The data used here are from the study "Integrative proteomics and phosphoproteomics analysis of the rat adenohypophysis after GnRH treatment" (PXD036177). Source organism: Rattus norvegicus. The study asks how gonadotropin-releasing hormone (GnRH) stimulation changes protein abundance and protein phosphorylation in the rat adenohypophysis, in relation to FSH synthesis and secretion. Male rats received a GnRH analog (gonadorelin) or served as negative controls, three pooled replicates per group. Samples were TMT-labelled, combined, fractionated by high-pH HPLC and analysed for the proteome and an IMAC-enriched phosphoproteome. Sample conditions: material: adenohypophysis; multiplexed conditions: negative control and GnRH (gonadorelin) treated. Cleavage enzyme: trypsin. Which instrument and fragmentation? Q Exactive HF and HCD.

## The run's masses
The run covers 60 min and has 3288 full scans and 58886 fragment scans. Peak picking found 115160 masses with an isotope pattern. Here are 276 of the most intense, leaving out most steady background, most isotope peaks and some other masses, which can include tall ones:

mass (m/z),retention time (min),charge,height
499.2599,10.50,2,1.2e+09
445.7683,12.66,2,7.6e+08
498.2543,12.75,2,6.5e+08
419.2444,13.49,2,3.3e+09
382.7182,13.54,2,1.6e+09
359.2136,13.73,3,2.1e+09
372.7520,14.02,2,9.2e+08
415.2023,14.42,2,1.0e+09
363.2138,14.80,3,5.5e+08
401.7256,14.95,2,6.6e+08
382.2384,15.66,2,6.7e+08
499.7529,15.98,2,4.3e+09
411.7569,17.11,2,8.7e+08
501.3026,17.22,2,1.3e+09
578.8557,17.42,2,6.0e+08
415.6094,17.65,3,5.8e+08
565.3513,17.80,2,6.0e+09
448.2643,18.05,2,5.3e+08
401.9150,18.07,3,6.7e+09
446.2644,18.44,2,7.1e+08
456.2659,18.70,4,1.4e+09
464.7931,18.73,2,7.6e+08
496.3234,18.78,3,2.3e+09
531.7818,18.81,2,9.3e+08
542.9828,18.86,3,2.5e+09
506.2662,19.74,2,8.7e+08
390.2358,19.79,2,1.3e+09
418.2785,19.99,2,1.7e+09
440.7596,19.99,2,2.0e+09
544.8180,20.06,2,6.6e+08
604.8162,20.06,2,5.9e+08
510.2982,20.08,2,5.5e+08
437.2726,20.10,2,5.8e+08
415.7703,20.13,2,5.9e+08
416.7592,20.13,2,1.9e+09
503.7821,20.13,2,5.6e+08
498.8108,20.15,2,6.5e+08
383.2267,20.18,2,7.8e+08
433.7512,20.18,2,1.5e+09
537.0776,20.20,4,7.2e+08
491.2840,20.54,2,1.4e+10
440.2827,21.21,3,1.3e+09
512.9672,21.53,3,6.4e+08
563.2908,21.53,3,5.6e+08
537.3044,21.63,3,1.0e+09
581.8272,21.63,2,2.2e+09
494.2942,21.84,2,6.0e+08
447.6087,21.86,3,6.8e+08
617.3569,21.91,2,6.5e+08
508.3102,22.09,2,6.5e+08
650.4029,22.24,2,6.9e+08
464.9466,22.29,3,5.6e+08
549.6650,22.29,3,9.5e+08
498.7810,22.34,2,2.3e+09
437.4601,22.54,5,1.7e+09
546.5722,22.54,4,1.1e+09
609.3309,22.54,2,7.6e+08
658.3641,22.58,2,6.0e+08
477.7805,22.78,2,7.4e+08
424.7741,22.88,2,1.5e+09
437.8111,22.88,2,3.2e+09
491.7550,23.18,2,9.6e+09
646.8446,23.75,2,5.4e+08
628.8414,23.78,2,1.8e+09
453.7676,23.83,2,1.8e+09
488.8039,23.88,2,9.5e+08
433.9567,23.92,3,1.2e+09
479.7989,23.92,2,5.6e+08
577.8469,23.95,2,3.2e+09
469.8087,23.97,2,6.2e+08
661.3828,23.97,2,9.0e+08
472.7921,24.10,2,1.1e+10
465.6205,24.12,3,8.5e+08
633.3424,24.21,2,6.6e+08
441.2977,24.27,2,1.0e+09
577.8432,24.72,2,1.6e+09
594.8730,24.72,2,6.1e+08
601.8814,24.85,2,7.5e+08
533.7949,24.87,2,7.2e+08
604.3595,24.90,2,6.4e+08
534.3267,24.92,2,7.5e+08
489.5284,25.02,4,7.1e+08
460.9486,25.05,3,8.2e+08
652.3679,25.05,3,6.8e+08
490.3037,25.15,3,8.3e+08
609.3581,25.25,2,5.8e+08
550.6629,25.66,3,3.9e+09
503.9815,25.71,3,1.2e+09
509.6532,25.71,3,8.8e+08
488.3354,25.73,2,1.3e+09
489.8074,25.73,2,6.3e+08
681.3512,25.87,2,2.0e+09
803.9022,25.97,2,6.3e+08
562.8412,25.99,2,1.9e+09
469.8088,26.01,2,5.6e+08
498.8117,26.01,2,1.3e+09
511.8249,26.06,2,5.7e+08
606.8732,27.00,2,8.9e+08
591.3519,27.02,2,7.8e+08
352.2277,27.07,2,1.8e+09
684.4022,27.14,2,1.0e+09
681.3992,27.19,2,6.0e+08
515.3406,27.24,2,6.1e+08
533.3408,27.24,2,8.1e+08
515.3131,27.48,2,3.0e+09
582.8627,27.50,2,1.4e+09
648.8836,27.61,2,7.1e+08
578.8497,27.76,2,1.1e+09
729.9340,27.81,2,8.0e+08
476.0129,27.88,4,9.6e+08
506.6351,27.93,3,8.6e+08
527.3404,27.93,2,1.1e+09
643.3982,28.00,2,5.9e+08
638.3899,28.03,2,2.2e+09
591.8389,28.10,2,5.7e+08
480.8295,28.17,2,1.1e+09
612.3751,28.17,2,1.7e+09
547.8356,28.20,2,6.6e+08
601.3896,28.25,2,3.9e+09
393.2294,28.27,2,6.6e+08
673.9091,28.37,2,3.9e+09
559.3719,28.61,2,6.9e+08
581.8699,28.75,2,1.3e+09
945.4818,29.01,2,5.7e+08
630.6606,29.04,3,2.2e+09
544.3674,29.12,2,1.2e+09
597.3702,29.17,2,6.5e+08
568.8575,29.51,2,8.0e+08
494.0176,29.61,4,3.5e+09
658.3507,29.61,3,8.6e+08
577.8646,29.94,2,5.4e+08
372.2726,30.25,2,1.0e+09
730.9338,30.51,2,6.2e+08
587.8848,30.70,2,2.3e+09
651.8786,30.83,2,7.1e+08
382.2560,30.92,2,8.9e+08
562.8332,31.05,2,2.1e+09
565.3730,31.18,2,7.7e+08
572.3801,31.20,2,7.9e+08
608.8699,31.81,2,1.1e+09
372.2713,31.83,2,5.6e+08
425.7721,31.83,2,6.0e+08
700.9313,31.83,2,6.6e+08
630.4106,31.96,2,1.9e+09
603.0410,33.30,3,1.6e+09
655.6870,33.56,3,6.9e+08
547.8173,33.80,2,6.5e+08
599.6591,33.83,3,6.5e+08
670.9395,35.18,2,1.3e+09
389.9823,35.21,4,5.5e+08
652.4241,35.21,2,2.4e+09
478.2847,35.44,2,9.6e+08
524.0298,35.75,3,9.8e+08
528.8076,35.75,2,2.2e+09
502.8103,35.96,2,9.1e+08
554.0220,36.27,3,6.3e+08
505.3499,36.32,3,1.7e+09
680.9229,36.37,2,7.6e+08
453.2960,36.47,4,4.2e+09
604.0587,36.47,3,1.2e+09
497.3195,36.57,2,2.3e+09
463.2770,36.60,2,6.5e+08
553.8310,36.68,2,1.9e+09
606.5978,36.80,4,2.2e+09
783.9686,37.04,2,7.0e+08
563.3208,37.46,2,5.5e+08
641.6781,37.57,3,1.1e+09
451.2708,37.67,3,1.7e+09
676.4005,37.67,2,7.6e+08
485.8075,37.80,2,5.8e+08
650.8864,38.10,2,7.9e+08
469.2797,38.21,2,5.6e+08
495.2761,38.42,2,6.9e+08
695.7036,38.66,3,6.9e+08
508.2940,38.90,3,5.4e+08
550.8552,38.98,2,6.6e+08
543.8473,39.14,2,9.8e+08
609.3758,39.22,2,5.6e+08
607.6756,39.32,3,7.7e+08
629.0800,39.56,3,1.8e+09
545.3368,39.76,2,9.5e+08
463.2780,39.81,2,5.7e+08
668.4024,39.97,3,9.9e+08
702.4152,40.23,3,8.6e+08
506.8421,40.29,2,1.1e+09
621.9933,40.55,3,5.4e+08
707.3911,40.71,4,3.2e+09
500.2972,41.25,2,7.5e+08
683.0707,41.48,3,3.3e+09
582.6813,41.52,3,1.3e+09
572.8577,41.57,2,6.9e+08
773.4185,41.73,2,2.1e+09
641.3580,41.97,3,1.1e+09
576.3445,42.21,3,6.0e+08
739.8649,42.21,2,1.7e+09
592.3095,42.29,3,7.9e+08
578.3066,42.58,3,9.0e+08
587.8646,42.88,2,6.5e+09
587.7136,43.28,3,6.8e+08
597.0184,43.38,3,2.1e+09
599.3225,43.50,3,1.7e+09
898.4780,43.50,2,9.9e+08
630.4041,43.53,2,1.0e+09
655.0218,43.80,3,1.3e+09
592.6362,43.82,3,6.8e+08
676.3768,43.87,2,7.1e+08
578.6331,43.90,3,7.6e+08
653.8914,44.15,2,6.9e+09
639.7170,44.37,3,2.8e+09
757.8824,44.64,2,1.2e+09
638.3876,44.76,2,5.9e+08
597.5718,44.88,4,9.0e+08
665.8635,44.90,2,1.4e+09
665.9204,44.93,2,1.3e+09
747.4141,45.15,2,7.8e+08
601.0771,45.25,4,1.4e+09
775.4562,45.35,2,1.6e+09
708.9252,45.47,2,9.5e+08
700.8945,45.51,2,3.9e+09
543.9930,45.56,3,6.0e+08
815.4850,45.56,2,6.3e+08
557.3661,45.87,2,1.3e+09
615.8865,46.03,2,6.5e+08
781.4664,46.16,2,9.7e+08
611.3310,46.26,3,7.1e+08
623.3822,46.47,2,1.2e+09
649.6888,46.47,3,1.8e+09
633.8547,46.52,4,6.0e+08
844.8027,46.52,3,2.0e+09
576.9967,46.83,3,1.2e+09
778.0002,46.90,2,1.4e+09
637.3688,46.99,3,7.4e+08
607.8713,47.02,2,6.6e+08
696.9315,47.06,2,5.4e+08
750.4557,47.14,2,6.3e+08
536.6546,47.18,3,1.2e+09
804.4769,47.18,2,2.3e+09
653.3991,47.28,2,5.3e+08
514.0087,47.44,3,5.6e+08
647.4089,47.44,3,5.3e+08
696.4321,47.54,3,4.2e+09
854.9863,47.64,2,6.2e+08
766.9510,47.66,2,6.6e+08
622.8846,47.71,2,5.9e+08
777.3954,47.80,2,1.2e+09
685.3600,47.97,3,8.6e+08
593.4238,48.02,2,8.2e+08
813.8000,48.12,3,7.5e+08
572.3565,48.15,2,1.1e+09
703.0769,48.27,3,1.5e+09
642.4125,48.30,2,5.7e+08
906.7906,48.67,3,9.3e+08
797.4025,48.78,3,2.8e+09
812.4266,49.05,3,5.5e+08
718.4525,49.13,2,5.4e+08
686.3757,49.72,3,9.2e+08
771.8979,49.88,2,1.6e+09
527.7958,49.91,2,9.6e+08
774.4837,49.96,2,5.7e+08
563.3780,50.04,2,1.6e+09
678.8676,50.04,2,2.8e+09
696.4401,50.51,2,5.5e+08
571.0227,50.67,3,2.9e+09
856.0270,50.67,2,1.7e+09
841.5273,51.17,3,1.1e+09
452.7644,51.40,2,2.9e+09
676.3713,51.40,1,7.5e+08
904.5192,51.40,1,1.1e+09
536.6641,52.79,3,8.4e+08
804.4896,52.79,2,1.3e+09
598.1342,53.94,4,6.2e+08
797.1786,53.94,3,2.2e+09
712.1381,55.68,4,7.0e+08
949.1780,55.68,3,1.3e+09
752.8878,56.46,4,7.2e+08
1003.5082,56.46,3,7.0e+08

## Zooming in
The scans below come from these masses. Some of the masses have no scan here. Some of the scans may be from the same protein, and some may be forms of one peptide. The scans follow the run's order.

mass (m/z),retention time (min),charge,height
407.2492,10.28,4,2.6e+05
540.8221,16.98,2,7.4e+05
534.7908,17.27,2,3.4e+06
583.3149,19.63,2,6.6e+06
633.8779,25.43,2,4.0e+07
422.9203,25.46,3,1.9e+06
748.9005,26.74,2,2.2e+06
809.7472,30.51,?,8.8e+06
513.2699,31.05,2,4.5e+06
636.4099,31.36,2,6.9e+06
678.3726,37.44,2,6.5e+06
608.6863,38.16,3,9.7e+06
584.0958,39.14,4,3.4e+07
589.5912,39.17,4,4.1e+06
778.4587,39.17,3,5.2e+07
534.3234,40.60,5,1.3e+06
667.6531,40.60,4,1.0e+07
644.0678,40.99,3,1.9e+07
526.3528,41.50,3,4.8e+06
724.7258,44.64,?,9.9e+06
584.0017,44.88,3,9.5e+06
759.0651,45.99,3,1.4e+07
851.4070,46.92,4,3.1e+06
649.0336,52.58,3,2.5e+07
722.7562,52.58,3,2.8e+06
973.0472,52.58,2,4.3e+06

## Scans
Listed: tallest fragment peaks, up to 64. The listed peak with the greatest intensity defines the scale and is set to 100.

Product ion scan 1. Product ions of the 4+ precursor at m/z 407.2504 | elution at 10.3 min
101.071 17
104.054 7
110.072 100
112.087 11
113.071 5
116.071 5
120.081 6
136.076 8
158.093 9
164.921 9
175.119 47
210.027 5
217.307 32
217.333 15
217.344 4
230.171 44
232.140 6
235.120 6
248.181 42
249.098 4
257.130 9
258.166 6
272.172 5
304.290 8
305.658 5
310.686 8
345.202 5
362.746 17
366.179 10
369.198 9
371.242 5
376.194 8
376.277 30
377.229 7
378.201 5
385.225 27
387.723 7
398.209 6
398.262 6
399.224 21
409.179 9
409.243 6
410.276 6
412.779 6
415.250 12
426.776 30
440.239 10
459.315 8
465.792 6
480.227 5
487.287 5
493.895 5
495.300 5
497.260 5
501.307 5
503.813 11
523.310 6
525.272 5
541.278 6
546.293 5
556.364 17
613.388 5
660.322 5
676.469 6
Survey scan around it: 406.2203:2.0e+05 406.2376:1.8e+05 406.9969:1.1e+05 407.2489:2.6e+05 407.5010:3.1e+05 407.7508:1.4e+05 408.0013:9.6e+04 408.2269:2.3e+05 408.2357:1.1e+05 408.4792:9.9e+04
Ions assigned: Q immonium at 101.071, M immonium at 104.054, H immonium at 110.072, whole tag at 230.171, y3^2 at 310.686, b2^2 at 362.746, y1 at 376.277, y5^2 at 387.723, b3^2 at 426.776, y2-CH4SO at 459.315, b5-NH3^2 at 495.300, b5^2 at 503.813, y2 at 523.310, y3-CH4SO at 556.364, y4-CH4SO at 613.388
First choice: (tmt)-HK(tmt)QPGPM(ox)K(tmt)
Estimated probability: 0.98
Other candidates: none

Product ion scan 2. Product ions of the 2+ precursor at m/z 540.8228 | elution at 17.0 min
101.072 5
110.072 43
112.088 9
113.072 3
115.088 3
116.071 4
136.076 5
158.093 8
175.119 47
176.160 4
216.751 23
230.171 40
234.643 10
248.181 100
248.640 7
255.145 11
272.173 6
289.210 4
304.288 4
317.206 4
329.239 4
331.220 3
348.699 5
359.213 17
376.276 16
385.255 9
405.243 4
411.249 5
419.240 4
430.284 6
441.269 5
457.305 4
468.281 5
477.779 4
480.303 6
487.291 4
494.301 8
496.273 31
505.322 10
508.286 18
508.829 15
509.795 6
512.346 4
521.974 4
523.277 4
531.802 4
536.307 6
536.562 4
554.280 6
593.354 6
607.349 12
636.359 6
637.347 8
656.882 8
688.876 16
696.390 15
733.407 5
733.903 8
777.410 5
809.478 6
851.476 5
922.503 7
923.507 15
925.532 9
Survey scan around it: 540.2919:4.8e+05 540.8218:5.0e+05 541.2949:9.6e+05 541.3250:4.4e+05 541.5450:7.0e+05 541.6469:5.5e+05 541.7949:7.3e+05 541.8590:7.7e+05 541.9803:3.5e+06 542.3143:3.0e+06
Ions assigned: H immonium at 110.072, R-NH3 immonium at 112.088, y1-NH3 at 158.093, y1 at 175.119, whole tag at 230.171, y2-NH3 at 255.145, y2 at 272.173, a1 at 331.220, b4^2 at 348.699, b1 at 359.213, y3 at 385.255, b5^2 at 405.243, a2 at 468.281, b2 at 496.273, b4 at 696.390, b5 at 809.478
First choice: (tmt)-EHLSLPR
Estimated probability: 0.60
Other candidates: none

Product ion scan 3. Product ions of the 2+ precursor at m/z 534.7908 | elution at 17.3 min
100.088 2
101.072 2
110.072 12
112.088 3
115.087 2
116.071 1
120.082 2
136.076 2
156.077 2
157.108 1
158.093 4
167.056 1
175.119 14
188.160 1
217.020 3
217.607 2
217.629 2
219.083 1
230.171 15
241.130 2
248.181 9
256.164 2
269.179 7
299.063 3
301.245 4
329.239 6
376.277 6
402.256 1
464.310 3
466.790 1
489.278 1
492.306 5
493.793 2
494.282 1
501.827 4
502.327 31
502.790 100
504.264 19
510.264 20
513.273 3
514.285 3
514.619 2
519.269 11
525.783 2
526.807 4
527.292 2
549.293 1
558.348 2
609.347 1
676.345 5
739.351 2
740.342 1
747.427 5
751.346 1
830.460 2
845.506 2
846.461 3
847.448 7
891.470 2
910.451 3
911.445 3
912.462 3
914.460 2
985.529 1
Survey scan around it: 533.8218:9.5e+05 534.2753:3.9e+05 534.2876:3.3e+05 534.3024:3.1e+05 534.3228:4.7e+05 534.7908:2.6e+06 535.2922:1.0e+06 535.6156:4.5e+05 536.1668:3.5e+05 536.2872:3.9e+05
Ions assigned: R-NH3 immonium at 112.088, Y immonium at 136.076, y1-H2O at 157.108, y1-NH3 at 158.093, y1 at 175.119, whole tag at 230.171, a1 at 301.245, b1 at 329.239, a2 at 464.310, b2 at 492.306, prec-CH4SO^2 at 502.790, prec-H2O^2 at 525.783, y6-CH4SO at 676.345, y6 at 740.342, b5 at 747.427, b6-CH4SO at 830.460
First choice: (tmt)-VYPSAM(ox)R
Estimated probability: 0.90
Other candidates: none

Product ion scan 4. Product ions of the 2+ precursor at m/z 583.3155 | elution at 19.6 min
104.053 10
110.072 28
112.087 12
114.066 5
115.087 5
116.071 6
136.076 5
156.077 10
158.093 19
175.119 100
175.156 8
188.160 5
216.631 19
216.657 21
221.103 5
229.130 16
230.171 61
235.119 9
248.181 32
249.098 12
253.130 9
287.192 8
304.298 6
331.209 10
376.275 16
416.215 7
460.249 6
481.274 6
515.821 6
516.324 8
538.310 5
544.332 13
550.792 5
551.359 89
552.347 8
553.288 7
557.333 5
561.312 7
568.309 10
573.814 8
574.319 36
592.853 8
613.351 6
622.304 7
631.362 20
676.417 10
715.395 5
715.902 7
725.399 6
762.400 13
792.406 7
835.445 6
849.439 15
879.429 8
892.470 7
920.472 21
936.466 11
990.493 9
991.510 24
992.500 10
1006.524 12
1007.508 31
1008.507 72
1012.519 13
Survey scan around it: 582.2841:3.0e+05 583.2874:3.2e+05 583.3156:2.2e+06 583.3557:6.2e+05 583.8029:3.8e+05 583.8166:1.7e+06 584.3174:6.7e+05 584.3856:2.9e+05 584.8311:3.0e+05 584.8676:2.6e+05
Ions assigned: M immonium at 104.053, R-NH3 immonium at 112.087, y1-NH3 at 158.093, y1 at 175.119, y2-NH3 at 229.130, whole tag at 230.171, b1 at 287.192, b4 at 544.332, b5-H2O at 613.351, y6 at 622.304, b5 at 631.362, b6 at 762.400, y8 at 792.406, b7 at 849.439, y9 at 879.429, b8 at 920.472, b9 at 991.510
First choice: (tmt)-GSGLSMSAAR
Estimated probability: 0.99
Other candidates: none

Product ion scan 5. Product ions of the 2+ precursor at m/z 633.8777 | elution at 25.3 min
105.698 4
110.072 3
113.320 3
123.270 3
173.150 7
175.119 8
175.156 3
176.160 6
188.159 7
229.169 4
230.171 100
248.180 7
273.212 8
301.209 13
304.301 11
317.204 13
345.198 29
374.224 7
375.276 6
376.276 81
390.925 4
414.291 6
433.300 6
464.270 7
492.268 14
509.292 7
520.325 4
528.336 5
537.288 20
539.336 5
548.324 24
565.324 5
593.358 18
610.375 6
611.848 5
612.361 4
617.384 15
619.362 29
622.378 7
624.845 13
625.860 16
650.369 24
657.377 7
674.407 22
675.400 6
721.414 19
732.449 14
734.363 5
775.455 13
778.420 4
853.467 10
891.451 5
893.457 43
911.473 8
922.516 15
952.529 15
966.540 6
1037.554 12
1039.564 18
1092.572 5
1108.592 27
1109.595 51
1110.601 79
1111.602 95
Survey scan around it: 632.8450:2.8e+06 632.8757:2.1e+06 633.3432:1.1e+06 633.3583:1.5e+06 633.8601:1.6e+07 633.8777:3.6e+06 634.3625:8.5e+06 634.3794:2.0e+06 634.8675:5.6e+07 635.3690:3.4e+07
Ions assigned: whole tag at 230.171, a1 at 273.212, b1 at 301.209, y1 at 376.276, b2 at 414.291, b3 at 528.336, y2 at 539.336, y3-NH3 at 593.358, y3 at 610.375, b4 at 657.377, y4-H2O at 721.414, y5 at 853.467, y6 at 966.540
First choice: (tmt)-AINEAYK(tmt)
Estimated probability: 0.99
Other candidates: none
Probably co-isolated: (tmt)-SGYLAGDK(tmt), 2+, precursor 634.87. Ions: b2 at 374.224, b3 at 537.288, y3 at 548.324, y4 at 619.362, b4 at 650.369, y5 at 732.449, b7 at 893.457, y7 at 952.529

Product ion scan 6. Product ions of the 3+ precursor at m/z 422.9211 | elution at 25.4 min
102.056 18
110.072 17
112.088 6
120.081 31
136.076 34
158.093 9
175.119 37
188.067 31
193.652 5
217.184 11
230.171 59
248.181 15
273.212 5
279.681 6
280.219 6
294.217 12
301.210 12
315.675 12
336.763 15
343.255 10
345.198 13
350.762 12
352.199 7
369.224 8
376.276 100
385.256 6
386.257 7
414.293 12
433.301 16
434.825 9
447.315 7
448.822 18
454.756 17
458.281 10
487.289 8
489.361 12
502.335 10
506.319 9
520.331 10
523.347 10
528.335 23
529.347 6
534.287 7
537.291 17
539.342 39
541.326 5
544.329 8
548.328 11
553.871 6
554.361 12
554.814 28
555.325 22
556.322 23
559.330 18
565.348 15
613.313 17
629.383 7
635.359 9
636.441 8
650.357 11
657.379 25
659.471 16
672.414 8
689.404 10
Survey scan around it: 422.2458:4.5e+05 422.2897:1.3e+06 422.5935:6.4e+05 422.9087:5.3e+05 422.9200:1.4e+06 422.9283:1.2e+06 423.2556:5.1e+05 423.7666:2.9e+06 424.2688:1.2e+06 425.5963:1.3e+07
Same neutral mass as scan 5, in a different charge state and at about the same time. Recurring here: scan 5's b1, b2, b3, b4, y1 and y2.
Ions assigned: E immonium at 102.056, Y immonium at 136.076, whole tag at 230.171, a1 at 273.212, b1 at 301.210, y1 at 376.276, b2 at 414.293, b3 at 528.335, y2 at 539.342, a4 at 629.383, b4 at 657.379
First choice: (tmt)-AINEAYK(tmt)
Estimated probability: 0.99
Other candidates: none

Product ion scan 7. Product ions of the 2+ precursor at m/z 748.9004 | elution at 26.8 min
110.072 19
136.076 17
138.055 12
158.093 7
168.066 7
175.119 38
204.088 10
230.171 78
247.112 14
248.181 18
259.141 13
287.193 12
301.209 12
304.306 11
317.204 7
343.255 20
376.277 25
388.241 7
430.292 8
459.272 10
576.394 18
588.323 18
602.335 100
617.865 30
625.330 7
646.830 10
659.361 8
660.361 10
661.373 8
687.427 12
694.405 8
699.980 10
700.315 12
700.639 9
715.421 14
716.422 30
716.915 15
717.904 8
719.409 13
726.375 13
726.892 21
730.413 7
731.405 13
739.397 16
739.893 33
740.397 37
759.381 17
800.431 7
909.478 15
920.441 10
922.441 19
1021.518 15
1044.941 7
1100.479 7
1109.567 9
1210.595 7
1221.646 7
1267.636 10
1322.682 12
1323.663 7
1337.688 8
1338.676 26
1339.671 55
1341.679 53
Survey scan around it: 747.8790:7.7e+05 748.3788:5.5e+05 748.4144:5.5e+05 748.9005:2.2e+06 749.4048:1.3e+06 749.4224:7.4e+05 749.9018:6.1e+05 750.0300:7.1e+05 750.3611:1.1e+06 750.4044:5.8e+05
Ions assigned: Y immonium at 136.076, y1-NH3 at 158.093, y1 at 175.119, whole tag at 230.171, y2-NH3 at 259.141, b1 at 287.193, b2 at 388.241, b3 at 459.272, b4 at 588.323, prec-H2O^2 at 739.893, prec-NH3^2 at 740.397, b6 at 759.381, y8 at 909.478, b7 at 922.441, b8 at 1021.518, y10 at 1109.567, y11 at 1210.595, b10 at 1221.646, b11 at 1322.682
First choice: (tmt)-GTAEGNYVSLTR
Estimated probability: 0.99
Other candidates: none

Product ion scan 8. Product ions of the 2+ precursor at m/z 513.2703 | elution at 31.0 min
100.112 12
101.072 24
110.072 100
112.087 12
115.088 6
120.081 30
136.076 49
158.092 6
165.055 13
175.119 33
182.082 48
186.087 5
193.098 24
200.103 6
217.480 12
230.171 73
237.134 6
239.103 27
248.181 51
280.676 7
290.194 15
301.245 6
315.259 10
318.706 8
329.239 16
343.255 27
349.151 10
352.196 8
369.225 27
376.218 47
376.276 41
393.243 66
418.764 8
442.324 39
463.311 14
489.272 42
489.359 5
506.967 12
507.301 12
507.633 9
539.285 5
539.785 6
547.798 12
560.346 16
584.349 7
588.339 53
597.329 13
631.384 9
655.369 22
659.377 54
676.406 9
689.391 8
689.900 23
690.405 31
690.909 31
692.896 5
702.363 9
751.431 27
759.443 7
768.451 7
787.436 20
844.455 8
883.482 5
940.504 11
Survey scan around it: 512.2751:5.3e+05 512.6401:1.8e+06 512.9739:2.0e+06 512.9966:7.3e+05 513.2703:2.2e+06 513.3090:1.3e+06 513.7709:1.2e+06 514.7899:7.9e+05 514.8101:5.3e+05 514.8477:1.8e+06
Ions assigned: Q immonium at 101.072, Y immonium at 136.076, y1 at 182.082, whole tag at 230.171, y2 at 239.103, a1 at 301.245, b1 at 329.239, y3-H2O at 349.151, b2 at 489.272, a3 at 560.346, b3 at 588.339, a4 at 631.384, b4 at 659.377, a5 at 759.443, b5 at 787.436, b6 at 844.455
First choice: (tmt)-VC(cam)VAQGY
Estimated probability: 0.99
Other candidates: none

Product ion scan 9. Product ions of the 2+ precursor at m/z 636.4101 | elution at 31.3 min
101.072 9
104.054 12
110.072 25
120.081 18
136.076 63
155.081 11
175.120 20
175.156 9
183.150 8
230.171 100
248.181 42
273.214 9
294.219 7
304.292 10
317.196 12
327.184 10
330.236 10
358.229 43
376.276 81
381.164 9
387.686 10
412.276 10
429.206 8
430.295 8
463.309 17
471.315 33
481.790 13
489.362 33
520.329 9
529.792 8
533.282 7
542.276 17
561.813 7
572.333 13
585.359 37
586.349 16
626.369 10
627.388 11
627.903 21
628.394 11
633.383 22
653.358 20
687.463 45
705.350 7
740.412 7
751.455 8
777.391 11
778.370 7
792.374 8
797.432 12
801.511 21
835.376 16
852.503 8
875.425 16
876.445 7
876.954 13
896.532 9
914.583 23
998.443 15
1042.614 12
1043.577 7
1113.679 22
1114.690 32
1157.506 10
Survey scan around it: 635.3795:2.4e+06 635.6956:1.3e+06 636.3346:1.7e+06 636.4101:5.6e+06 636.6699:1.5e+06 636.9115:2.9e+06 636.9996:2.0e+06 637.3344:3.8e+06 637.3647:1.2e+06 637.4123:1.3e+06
Ions assigned: Q immonium at 101.072, whole tag at 230.171, a1 at 330.236, b1 at 358.229, y1 at 376.276, b2 at 471.315, y2 at 489.362, b3 at 585.359, prec-NH3^2 at 627.903, y4 at 687.463, y5 at 801.511, b6 at 896.532, y6 at 914.583
First choice: (tmt)-QLNPTLK(tmt)
Estimated probability: 0.95
Other candidates: none

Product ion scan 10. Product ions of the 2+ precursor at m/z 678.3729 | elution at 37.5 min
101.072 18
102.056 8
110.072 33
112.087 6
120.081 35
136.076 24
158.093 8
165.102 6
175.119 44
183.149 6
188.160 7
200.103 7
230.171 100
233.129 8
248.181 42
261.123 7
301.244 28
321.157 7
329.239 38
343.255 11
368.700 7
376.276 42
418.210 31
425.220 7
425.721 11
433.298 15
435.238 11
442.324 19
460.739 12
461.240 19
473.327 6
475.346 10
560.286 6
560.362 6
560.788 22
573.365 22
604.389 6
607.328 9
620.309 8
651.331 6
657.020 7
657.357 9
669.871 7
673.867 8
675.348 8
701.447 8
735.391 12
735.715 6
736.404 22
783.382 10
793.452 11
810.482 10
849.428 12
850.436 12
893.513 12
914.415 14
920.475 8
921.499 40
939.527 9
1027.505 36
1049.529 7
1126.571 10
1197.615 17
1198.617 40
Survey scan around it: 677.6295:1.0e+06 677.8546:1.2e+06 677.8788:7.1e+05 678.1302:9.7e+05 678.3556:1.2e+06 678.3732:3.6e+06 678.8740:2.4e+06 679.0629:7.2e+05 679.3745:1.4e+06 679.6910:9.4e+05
Ions assigned: Q immonium at 101.072, R-NH3 immonium at 112.087, Y immonium at 136.076, y1-NH3 at 158.093, y1 at 175.119, whole tag at 230.171, a1 at 301.244, y2-NH3 at 321.157, b1 at 329.239, y3-NH3 at 418.210, y3 at 435.238, b2 at 442.324, b3 at 573.365, y5 at 620.309, prec-NH3^2 at 669.871, y6 at 783.382, b5 at 793.452, a6 at 893.513, y7 at 914.415, b6 at 921.499, y8 at 1027.505
First choice: (tmt)-VLMYGQPYR
Estimated probability: 0.99
Other candidates: none

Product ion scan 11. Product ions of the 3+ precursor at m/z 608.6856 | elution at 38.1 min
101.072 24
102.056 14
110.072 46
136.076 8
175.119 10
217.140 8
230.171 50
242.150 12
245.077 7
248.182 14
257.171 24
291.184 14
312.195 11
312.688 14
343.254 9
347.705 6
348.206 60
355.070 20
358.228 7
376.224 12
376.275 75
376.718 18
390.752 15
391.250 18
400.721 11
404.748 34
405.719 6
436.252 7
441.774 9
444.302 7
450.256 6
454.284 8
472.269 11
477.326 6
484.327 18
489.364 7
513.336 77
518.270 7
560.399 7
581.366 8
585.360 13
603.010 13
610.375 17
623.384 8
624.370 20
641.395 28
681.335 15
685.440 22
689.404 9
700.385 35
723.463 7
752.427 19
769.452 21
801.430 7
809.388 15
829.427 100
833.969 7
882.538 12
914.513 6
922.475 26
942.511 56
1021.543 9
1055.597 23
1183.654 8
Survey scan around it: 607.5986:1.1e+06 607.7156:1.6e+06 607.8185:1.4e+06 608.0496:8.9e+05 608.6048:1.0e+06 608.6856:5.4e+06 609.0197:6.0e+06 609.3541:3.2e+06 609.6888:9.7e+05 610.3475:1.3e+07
Ions assigned: Q immonium at 101.072, E immonium at 102.056, H immonium at 110.072, whole tag at 230.171, internal LQ at 242.150, internal DE at 245.077, y2^2 at 257.171, y3-NH3^2 at 312.688, b1 at 358.228, y1 at 376.275, y4-NH3^2 at 376.718, y5^2 at 441.774, b2 at 472.269, y2 at 513.336, b3 at 585.360, prec-NH3^3 at 603.010, y3-H2O at 623.384, y3-NH3 at 624.370, y3 at 641.395, b4 at 700.385, y4-NH3 at 752.427, y4 at 769.452, a5 at 801.430, b5 at 829.427, y5 at 882.538, a6 at 914.513, b6 at 942.511, b7 at 1055.597, b8 at 1183.654
First choice: (tmt)-QNLDEILQQHK(tmt)
Estimated probability: 0.99
Other candidates: none

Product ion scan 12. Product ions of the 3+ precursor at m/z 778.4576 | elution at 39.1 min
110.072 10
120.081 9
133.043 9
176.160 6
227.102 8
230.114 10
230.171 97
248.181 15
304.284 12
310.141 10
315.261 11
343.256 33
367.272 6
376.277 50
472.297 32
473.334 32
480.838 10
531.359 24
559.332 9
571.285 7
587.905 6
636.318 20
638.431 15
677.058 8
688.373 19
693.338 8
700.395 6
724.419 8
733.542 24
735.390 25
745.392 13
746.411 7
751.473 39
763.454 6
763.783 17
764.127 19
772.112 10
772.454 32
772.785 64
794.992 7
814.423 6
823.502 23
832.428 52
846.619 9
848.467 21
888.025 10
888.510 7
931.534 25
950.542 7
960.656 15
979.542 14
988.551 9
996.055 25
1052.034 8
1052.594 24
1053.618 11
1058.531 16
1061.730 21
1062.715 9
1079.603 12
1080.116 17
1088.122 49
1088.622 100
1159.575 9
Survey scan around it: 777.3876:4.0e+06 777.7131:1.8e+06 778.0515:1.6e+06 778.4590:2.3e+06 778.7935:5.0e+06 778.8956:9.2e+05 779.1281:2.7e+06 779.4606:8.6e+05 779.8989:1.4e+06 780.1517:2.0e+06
Ions assigned: internal PE at 227.102, whole tag at 230.171, a1 at 315.261, b1 at 343.256, y2^2 at 367.272, y1 at 376.277, b2 at 472.297, y4^2 at 480.838, y5^2 at 531.359, b3 at 559.332, y6^2 at 587.905, y7^2 at 638.431, b4 at 688.373, y2 at 733.542, b5 at 745.392, y9^2 at 751.473, prec-H2O^3 at 772.454, prec-NH3^3 at 772.785, y10^2 at 794.992, b6-H2O at 814.423, y11^2 at 823.502, b6 at 832.428, y3 at 846.619, y12^2 at 888.025, y13^2 at 931.534, y4 at 960.656, b14^2 at 979.542, y14^2 at 996.055, b8 at 1058.531, b9 at 1159.575
First choice: (tmt)-LESEGSPETLTNLK(tmt)K(tmt)
Estimated probability: 0.99
Other candidates: none

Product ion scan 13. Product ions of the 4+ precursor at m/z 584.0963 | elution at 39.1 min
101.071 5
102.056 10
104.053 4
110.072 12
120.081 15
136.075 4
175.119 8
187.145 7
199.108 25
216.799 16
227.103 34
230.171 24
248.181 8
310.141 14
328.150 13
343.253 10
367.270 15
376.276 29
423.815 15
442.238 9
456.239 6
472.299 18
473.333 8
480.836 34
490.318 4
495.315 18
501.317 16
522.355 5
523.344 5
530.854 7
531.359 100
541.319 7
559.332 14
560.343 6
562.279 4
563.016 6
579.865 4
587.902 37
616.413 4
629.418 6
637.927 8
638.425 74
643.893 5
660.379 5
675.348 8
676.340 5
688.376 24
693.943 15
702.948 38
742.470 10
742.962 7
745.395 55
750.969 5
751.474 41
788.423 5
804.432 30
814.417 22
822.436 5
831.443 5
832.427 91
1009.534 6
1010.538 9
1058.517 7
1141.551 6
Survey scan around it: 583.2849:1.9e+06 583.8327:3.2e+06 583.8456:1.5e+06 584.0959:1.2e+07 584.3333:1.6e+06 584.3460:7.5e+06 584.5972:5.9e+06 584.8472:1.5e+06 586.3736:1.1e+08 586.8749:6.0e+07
The same neutral mass as scan 12, at another charge and at about the same time. Shared peaks include scan 12's b8, y1, y2^2, y4^2, y5^2, y6^2, y7^2 and y9^2.
Ions assigned: E immonium at 102.056, internal PE-CO at 199.108, internal PE at 227.103, whole tag at 230.171, internal PET-H2O at 310.141, internal PET at 328.150, b1 at 343.253, y2^2 at 367.270, y1 at 376.276, y3^2 at 423.815, b2 at 472.299, y4^2 at 480.836, y9^3 at 501.317, y5-H2O^2 at 522.355, y5^2 at 531.359, b3-H2O at 541.319, b3 at 559.332, y6^2 at 587.902, y7-H2O^2 at 629.418, y7^2 at 638.425, a4 at 660.379, b4 at 688.376, y8-H2O^2 at 693.943, y8^2 at 702.948, y9-H2O^2 at 742.470, y9-NH3^2 at 742.962, b5 at 745.395, y9^2 at 751.474, a6 at 804.432, b6-H2O at 814.417, b6 at 832.427, b8 at 1058.517, b9-H2O at 1141.551
First choice: (tmt)-LESEGSPETLTNLK(tmt)K(tmt)
Estimated probability: 0.99
Other candidates: none

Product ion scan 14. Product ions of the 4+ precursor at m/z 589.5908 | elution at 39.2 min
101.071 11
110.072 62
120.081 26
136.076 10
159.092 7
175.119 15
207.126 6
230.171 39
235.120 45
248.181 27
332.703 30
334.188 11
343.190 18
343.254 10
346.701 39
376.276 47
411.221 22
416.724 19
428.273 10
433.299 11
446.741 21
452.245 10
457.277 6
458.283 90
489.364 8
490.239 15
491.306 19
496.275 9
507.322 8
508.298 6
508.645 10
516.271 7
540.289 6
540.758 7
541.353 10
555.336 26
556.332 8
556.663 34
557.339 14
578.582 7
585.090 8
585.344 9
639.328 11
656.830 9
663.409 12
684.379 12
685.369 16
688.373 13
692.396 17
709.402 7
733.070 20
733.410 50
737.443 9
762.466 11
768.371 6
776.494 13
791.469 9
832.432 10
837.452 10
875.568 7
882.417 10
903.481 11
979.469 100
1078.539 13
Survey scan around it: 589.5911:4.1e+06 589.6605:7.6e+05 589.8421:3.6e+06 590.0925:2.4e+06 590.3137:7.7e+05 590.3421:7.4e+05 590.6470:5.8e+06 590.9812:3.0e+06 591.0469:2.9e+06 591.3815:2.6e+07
Ions assigned: none
First choice: none found

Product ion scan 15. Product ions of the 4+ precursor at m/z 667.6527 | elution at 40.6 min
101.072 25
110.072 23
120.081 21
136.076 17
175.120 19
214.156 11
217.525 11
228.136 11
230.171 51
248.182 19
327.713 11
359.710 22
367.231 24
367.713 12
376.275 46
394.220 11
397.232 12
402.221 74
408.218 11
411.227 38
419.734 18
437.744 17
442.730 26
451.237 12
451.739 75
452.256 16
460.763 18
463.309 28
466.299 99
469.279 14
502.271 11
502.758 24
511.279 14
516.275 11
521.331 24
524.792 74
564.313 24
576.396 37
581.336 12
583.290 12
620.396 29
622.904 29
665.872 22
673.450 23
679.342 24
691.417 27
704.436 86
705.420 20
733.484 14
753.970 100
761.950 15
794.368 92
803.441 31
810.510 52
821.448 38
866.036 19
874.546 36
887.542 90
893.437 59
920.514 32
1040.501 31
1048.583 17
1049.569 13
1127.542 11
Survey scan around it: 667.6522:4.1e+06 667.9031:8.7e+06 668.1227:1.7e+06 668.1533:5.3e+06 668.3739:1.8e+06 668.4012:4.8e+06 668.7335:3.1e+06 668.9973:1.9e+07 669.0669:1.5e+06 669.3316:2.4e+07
Ions assigned: Q immonium at 101.072, H immonium at 110.072, Y immonium at 136.076, internal VQ at 228.136, whole tag at 230.171, b1 at 367.231, b6^2 at 367.713, y1 at 376.275, b7-H2O^2 at 402.221, b7^2 at 411.227, b8^2 at 460.763, y2 at 463.309, b2 at 466.299, b9-NH3^2 at 516.275, internal YK(tmt) at 521.331, b9^2 at 524.792, y3 at 576.396, b10^2 at 581.336, internal VYK(tmt) at 620.396, y7^2 at 622.904, y4 at 691.417, y8^2 at 704.436, internal IVYK(tmt) at 733.484, y9^2 at 753.970, b7-H2O at 803.441, y10^2 at 810.510, b7 at 821.448, y11-NH3^2 at 866.036, y11^2 at 874.546, y6 at 887.542, b8 at 920.514, b9 at 1048.583
First choice: (tmt)-HVPGGGSVQIVYK(tmt)PVDLSK(tmt)
Estimated probability: 0.99
Other candidates: none

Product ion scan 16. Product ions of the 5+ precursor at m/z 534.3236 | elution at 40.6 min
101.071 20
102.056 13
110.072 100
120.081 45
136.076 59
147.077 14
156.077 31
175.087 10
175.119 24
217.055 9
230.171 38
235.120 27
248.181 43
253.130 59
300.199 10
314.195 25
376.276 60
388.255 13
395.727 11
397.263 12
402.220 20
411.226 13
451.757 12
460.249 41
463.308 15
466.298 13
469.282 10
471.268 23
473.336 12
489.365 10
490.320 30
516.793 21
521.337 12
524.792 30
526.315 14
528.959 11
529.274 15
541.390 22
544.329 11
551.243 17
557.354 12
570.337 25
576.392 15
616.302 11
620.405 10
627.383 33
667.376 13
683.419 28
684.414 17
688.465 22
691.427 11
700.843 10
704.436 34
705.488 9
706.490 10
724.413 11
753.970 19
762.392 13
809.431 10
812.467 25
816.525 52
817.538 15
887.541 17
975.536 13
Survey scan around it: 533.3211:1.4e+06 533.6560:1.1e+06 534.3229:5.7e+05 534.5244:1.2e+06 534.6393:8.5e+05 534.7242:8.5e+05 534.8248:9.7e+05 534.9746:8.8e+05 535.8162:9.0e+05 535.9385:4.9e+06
The same neutral mass as scan 15, at another charge and at about the same time. Recurring here: scan 15's b7^2, b9^2, y1, y2, y3, y6, y8^2 and y9^2.
Ions assigned: Q immonium at 101.071, H immonium at 110.072, Y immonium at 136.076, whole tag at 230.171, y1 at 376.276, b7-H2O^2 at 402.220, b7^2 at 411.226, b8-H2O^2 at 451.757, y2 at 463.308, b2 at 466.298, b9^2 at 524.792, y3 at 576.392, y8^2 at 704.436, y9^2 at 753.970, y6 at 887.541
First choice: (tmt)-HVPGGGSVQIVYK(tmt)PVDLSK(tmt)
Estimated probability: 0.99
Other candidates: none

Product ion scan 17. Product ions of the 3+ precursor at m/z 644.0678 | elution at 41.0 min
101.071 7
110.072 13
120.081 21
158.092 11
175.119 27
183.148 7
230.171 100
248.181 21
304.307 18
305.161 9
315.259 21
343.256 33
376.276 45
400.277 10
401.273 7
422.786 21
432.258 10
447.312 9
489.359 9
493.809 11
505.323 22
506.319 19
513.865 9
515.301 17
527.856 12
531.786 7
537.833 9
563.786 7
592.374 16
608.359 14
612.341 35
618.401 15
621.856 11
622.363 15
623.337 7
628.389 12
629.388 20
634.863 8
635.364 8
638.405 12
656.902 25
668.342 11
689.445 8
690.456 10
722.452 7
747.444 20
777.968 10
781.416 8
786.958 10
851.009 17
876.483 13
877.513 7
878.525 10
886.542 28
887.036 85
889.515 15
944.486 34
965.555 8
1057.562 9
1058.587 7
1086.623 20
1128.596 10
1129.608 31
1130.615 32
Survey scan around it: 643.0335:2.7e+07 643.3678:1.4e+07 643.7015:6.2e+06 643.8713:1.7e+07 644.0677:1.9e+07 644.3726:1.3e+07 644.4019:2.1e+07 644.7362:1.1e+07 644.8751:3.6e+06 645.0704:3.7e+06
Ions assigned: whole tag at 230.171, y1 at 376.276, b2 at 400.277, b4^2 at 422.786, y2 at 505.323, b6^2 at 527.856, b7^2 at 592.374, y3 at 618.401, b8^2 at 656.902, y8^2 at 722.452, y4 at 747.444, b10^2 at 777.968, y5 at 876.483, y7 at 1086.623
First choice: (tmt)-GLSK(tmt)PLEELEK(tmt)
Estimated probability: 0.98
Other candidates: none

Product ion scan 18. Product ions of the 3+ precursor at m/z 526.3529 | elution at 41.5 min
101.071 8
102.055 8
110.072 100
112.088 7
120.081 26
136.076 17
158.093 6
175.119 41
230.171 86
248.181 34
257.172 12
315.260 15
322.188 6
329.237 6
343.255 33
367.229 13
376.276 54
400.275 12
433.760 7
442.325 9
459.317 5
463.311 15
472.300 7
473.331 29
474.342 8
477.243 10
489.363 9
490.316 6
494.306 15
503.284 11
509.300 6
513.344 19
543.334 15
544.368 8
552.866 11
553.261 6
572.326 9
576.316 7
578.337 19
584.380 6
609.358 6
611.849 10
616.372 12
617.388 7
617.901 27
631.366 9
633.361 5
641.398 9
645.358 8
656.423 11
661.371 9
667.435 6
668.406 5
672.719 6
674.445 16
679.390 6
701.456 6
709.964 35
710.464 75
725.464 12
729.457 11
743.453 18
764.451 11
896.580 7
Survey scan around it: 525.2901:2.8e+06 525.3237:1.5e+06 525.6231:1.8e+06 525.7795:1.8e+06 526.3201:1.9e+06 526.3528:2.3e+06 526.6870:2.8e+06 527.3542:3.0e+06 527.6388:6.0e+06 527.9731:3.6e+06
Ions assigned: F immonium at 120.081, whole tag at 230.171, a1 at 315.260, b1 at 343.255, y1 at 376.276, y4^2 at 459.317, y2 at 473.331, y6^2 at 544.368, b6^2 at 552.866, y7^2 at 617.901, b5-H2O at 729.457
First choice: (tmt)-LFGLSK(tmt)PK(tmt)
Estimated probability: 0.98
Other candidates: none

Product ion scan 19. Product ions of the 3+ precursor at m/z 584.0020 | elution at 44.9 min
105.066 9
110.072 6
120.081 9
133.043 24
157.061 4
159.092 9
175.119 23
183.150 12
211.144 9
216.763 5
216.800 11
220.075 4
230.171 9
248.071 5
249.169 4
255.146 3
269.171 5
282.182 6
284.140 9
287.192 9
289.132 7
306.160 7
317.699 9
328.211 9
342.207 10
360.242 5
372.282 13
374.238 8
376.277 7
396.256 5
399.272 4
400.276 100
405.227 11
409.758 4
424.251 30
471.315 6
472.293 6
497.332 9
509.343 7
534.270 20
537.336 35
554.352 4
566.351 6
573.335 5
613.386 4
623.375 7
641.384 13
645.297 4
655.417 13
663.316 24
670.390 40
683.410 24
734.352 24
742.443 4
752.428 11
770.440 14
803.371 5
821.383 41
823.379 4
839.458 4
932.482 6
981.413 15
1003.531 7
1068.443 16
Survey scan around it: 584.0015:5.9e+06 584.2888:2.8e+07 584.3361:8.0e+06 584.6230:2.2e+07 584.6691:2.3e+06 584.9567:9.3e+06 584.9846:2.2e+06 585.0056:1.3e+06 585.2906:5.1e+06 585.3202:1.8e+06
Ions assigned: H immonium at 110.072, F immonium at 120.081, y1 at 175.119, whole tag at 230.171, y2-NH3 at 255.146, b3^2 at 269.171, internal PLA at 282.182, b1 at 287.192, b4^2 at 317.699, b5^2 at 374.238, a2 at 396.256, y11^3 at 405.227, b6^2 at 409.758, b2 at 424.251, y4 at 472.293, a3 at 509.343, b3 at 537.336, y5 at 573.335, y6 at 670.390, y8 at 932.482, y9 at 1003.531
First choice: (tmt)-GHIPLAFDPTSIPR
Estimated probability: 0.99
Other candidates: none

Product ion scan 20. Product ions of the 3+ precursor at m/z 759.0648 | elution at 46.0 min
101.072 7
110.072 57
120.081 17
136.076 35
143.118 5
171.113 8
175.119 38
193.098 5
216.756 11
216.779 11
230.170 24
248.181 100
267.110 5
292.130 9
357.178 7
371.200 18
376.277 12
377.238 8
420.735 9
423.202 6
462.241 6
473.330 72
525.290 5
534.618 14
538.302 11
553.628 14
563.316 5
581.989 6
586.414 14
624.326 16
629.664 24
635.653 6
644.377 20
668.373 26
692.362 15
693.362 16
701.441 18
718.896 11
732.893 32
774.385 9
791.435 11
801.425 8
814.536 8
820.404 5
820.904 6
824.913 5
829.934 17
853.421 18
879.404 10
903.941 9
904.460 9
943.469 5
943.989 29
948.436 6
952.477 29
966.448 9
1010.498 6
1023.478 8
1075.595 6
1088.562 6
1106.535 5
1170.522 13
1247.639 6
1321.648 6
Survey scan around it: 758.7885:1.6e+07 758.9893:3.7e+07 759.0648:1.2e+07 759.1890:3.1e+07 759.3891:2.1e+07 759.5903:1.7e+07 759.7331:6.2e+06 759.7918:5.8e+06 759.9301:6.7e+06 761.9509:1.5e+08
Ions assigned: Q immonium at 101.072, F immonium at 120.081, Y immonium at 136.076, whole tag at 230.170, internal SFG at 292.130, internal QLD at 357.178, y1 at 376.277, y2 at 473.330, y3 at 586.414, y4 at 701.441, y5 at 814.536, b6 at 879.404, b7-H2O at 948.436, b7 at 966.448, b9-CH4SO at 1106.535, b9 at 1170.522
First choice: (tmt)-M(ox)QDTSASFGYQLDLPK(tmt)
Estimated probability: 0.99
Other candidates: none

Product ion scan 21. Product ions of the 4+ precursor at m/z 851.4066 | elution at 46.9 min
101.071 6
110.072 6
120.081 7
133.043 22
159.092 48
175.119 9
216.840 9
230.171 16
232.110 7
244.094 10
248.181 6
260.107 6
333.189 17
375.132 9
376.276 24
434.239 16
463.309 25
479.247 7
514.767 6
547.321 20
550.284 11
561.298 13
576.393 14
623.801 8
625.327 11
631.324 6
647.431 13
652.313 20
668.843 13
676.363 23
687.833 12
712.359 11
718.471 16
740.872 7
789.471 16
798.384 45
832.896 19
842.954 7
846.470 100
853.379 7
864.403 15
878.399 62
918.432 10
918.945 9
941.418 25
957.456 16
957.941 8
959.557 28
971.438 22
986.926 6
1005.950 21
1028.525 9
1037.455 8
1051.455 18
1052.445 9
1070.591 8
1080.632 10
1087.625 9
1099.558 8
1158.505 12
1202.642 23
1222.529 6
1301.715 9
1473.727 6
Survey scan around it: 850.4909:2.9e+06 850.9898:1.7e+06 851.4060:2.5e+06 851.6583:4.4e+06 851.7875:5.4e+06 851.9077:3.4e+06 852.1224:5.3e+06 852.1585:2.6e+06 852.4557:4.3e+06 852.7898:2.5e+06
Ions assigned: Q immonium at 101.071, C(cam) immonium at 133.043, W immonium at 159.092, y1 at 175.119, whole tag at 230.171, internal MQ-CO at 232.110, internal DQ at 244.094, internal MQ at 260.107, y3 at 333.189, internal C(cam)VD at 375.132, y4 at 434.239, y5 at 547.321, b5^2 at 561.298, b6^2 at 625.327, b7^2 at 668.843, y6 at 676.363, b8^2 at 712.359, b2 at 718.471, b9^2 at 740.872, b10^2 at 798.384, y8 at 846.470, b11^2 at 878.399, y9 at 959.557, b12^2 at 971.438, b13^2 at 1051.455, y10-NH3 at 1070.591, b15^2 at 1158.505, y11 at 1202.642, b16^2 at 1222.529, y12 at 1301.715
First choice: (tmt)-K(tmt)MQC(cam)DQSSGDC(cam)WC(cam)VDQLGLELTGTR
Estimated probability: 0.99
Other candidates: none

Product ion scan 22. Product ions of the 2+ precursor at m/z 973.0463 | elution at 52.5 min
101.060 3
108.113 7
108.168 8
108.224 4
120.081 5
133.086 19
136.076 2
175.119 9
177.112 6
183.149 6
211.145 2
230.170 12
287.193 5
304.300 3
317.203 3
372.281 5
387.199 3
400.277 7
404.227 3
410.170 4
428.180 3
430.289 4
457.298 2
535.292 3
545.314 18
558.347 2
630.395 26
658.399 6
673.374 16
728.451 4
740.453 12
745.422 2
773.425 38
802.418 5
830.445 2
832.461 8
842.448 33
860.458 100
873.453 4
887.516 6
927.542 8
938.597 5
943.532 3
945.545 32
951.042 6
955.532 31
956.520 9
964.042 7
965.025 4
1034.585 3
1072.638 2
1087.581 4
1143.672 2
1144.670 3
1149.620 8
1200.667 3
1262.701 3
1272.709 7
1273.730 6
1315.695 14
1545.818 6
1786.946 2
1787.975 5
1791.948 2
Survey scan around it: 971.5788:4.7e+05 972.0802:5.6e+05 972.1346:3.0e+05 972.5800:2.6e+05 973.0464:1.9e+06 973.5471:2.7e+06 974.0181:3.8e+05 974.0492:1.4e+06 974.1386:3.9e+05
Ions assigned: y1 at 175.119, whole tag at 230.170, b1 at 287.193, a2 at 372.281, y3-NH3 at 387.199, b2 at 400.277, y3 at 404.227, b3 at 457.298, b4 at 558.347, y5 at 630.395, b5 at 673.374, y6 at 745.422, b6 at 802.418, b7 at 873.453, prec-H2O^2 at 964.042, y9 at 1072.638, b9 at 1087.581, y10 at 1143.672, y10 M+1 at 1144.670, b10 at 1200.667, y11 at 1272.709, b11 at 1315.695, y14 at 1545.818
First choice: (tmt)-GIGTDEATIIDIITQR
Estimated probability: 0.99
Other candidates: none

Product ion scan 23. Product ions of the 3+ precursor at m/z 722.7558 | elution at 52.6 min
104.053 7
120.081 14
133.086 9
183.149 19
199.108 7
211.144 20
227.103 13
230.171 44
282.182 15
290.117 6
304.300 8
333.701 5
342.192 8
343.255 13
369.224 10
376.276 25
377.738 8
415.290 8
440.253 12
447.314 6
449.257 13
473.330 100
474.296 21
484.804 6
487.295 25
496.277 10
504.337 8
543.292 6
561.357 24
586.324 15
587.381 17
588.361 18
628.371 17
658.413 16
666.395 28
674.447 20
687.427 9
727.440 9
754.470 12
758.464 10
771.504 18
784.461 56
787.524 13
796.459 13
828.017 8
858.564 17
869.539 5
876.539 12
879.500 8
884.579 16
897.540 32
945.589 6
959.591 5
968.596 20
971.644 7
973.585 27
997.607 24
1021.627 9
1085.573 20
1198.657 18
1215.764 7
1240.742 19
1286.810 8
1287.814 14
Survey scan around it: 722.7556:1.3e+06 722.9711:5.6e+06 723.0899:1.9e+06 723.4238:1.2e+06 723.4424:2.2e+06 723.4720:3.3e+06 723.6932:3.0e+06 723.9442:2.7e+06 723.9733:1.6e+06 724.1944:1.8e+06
Ions assigned: M immonium at 104.053, whole tag at 230.171, internal PLA at 282.182, internal TMG at 290.117, y1 at 376.276, y2 at 473.330, y7^2 at 484.804, internal PLAVD at 496.277, b4 at 586.324, y3 at 588.361, y4 at 687.427, y5 at 758.464, b6 at 796.459, b7-H2O at 879.500, y7 at 968.596, b9 at 1085.573, b10 at 1198.657
First choice: (tmt)-APMGPLTMGLPLAVDPK(tmt)
Estimated probability: 0.99
Other candidates: none

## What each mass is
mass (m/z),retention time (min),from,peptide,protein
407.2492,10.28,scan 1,(tmt)-HK(tmt)QPGPM(ox)K(tmt),Ncor2
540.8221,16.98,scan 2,(tmt)-EHLSLPR (uncertain),-
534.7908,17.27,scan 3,(tmt)-VYPSAM(ox)R,Plcl1
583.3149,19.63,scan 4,(tmt)-GSGLSMSAAR,Ncor2
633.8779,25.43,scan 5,(tmt)-AINEAYK(tmt),Anxa6
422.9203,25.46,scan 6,(tmt)-AINEAYK(tmt),Anxa6
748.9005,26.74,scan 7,(tmt)-GTAEGNYVSLTR,Rbl2
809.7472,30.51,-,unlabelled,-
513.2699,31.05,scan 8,(tmt)-VC(cam)VAQGY,Spock2
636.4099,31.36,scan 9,(tmt)-QLNPTLK(tmt),Plcl1
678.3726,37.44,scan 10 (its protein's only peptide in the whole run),(tmt)-VLMYGQPYR,Bscl2 (rests on one peptide)
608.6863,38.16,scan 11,(tmt)-QNLDEILQQHK(tmt),Ncor2
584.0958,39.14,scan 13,(tmt)-LESEGSPETLTNLK(tmt)K(tmt),Hacd3
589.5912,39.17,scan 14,unlabelled,-
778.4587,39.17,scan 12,(tmt)-LESEGSPETLTNLK(tmt)K(tmt),Hacd3
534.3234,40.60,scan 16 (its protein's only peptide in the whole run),(tmt)-HVPGGGSVQIVYK(tmt)PVDLSK(tmt),Mapt (rests on one peptide)
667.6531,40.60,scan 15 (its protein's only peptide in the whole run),(tmt)-HVPGGGSVQIVYK(tmt)PVDLSK(tmt),Mapt (rests on one peptide)
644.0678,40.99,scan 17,(tmt)-GLSK(tmt)PLEELEK(tmt),Ncor2
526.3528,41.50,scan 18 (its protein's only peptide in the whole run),(tmt)-LFGLSK(tmt)PK(tmt),Akap13 (rests on one peptide)
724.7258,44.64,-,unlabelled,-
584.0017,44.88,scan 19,(tmt)-GHIPLAFDPTSIPR,Ncor2
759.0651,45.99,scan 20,(tmt)-M(ox)QDTSASFGYQLDLPK(tmt),Tomm40
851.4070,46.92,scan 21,(tmt)-K(tmt)MQC(cam)DQSSGDC(cam)WC(cam)VDQLGLELTGTR,Spock2
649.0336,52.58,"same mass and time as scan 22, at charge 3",(tmt)-GIGTDEATIIDIITQR,Anxa6
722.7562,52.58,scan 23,(tmt)-APMGPLTMGLPLAVDPK(tmt),Ncor2
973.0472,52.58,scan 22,(tmt)-GIGTDEATIIDIITQR,Anxa6

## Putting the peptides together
- Scans 1, 4, 11, 17, 19 and 23: 6 peptides of Nuclear receptor co-repressor 2 (Ncor2, A0A0G2JU91). These scans cover residues 358-367, 660-670, 1154-1170, 1636-1649, 2099-2109 and 2118-2125 of its 2546 residues.
- Scans 3 and 9: 2 peptides of Inactive phospholipase C-like protein 1 (Plcl1, Q62688). These scans cover residues 271-277 and 643-649 of its 1096 residues.
- Scans 5, 6 and 22: 2 peptides of Annexin A6 (Anxa6, P48037). These scans cover residues 378-393 and 472-478 of its 673 residues.
- Scans 8 and 21: 2 peptides of SPARC/osteonectin, cwcv and kazal like domains proteoglycan 2 (Spock2, A0ABK0M3A9). These scans cover residues 100-106 and 344-368 of its 464 residues.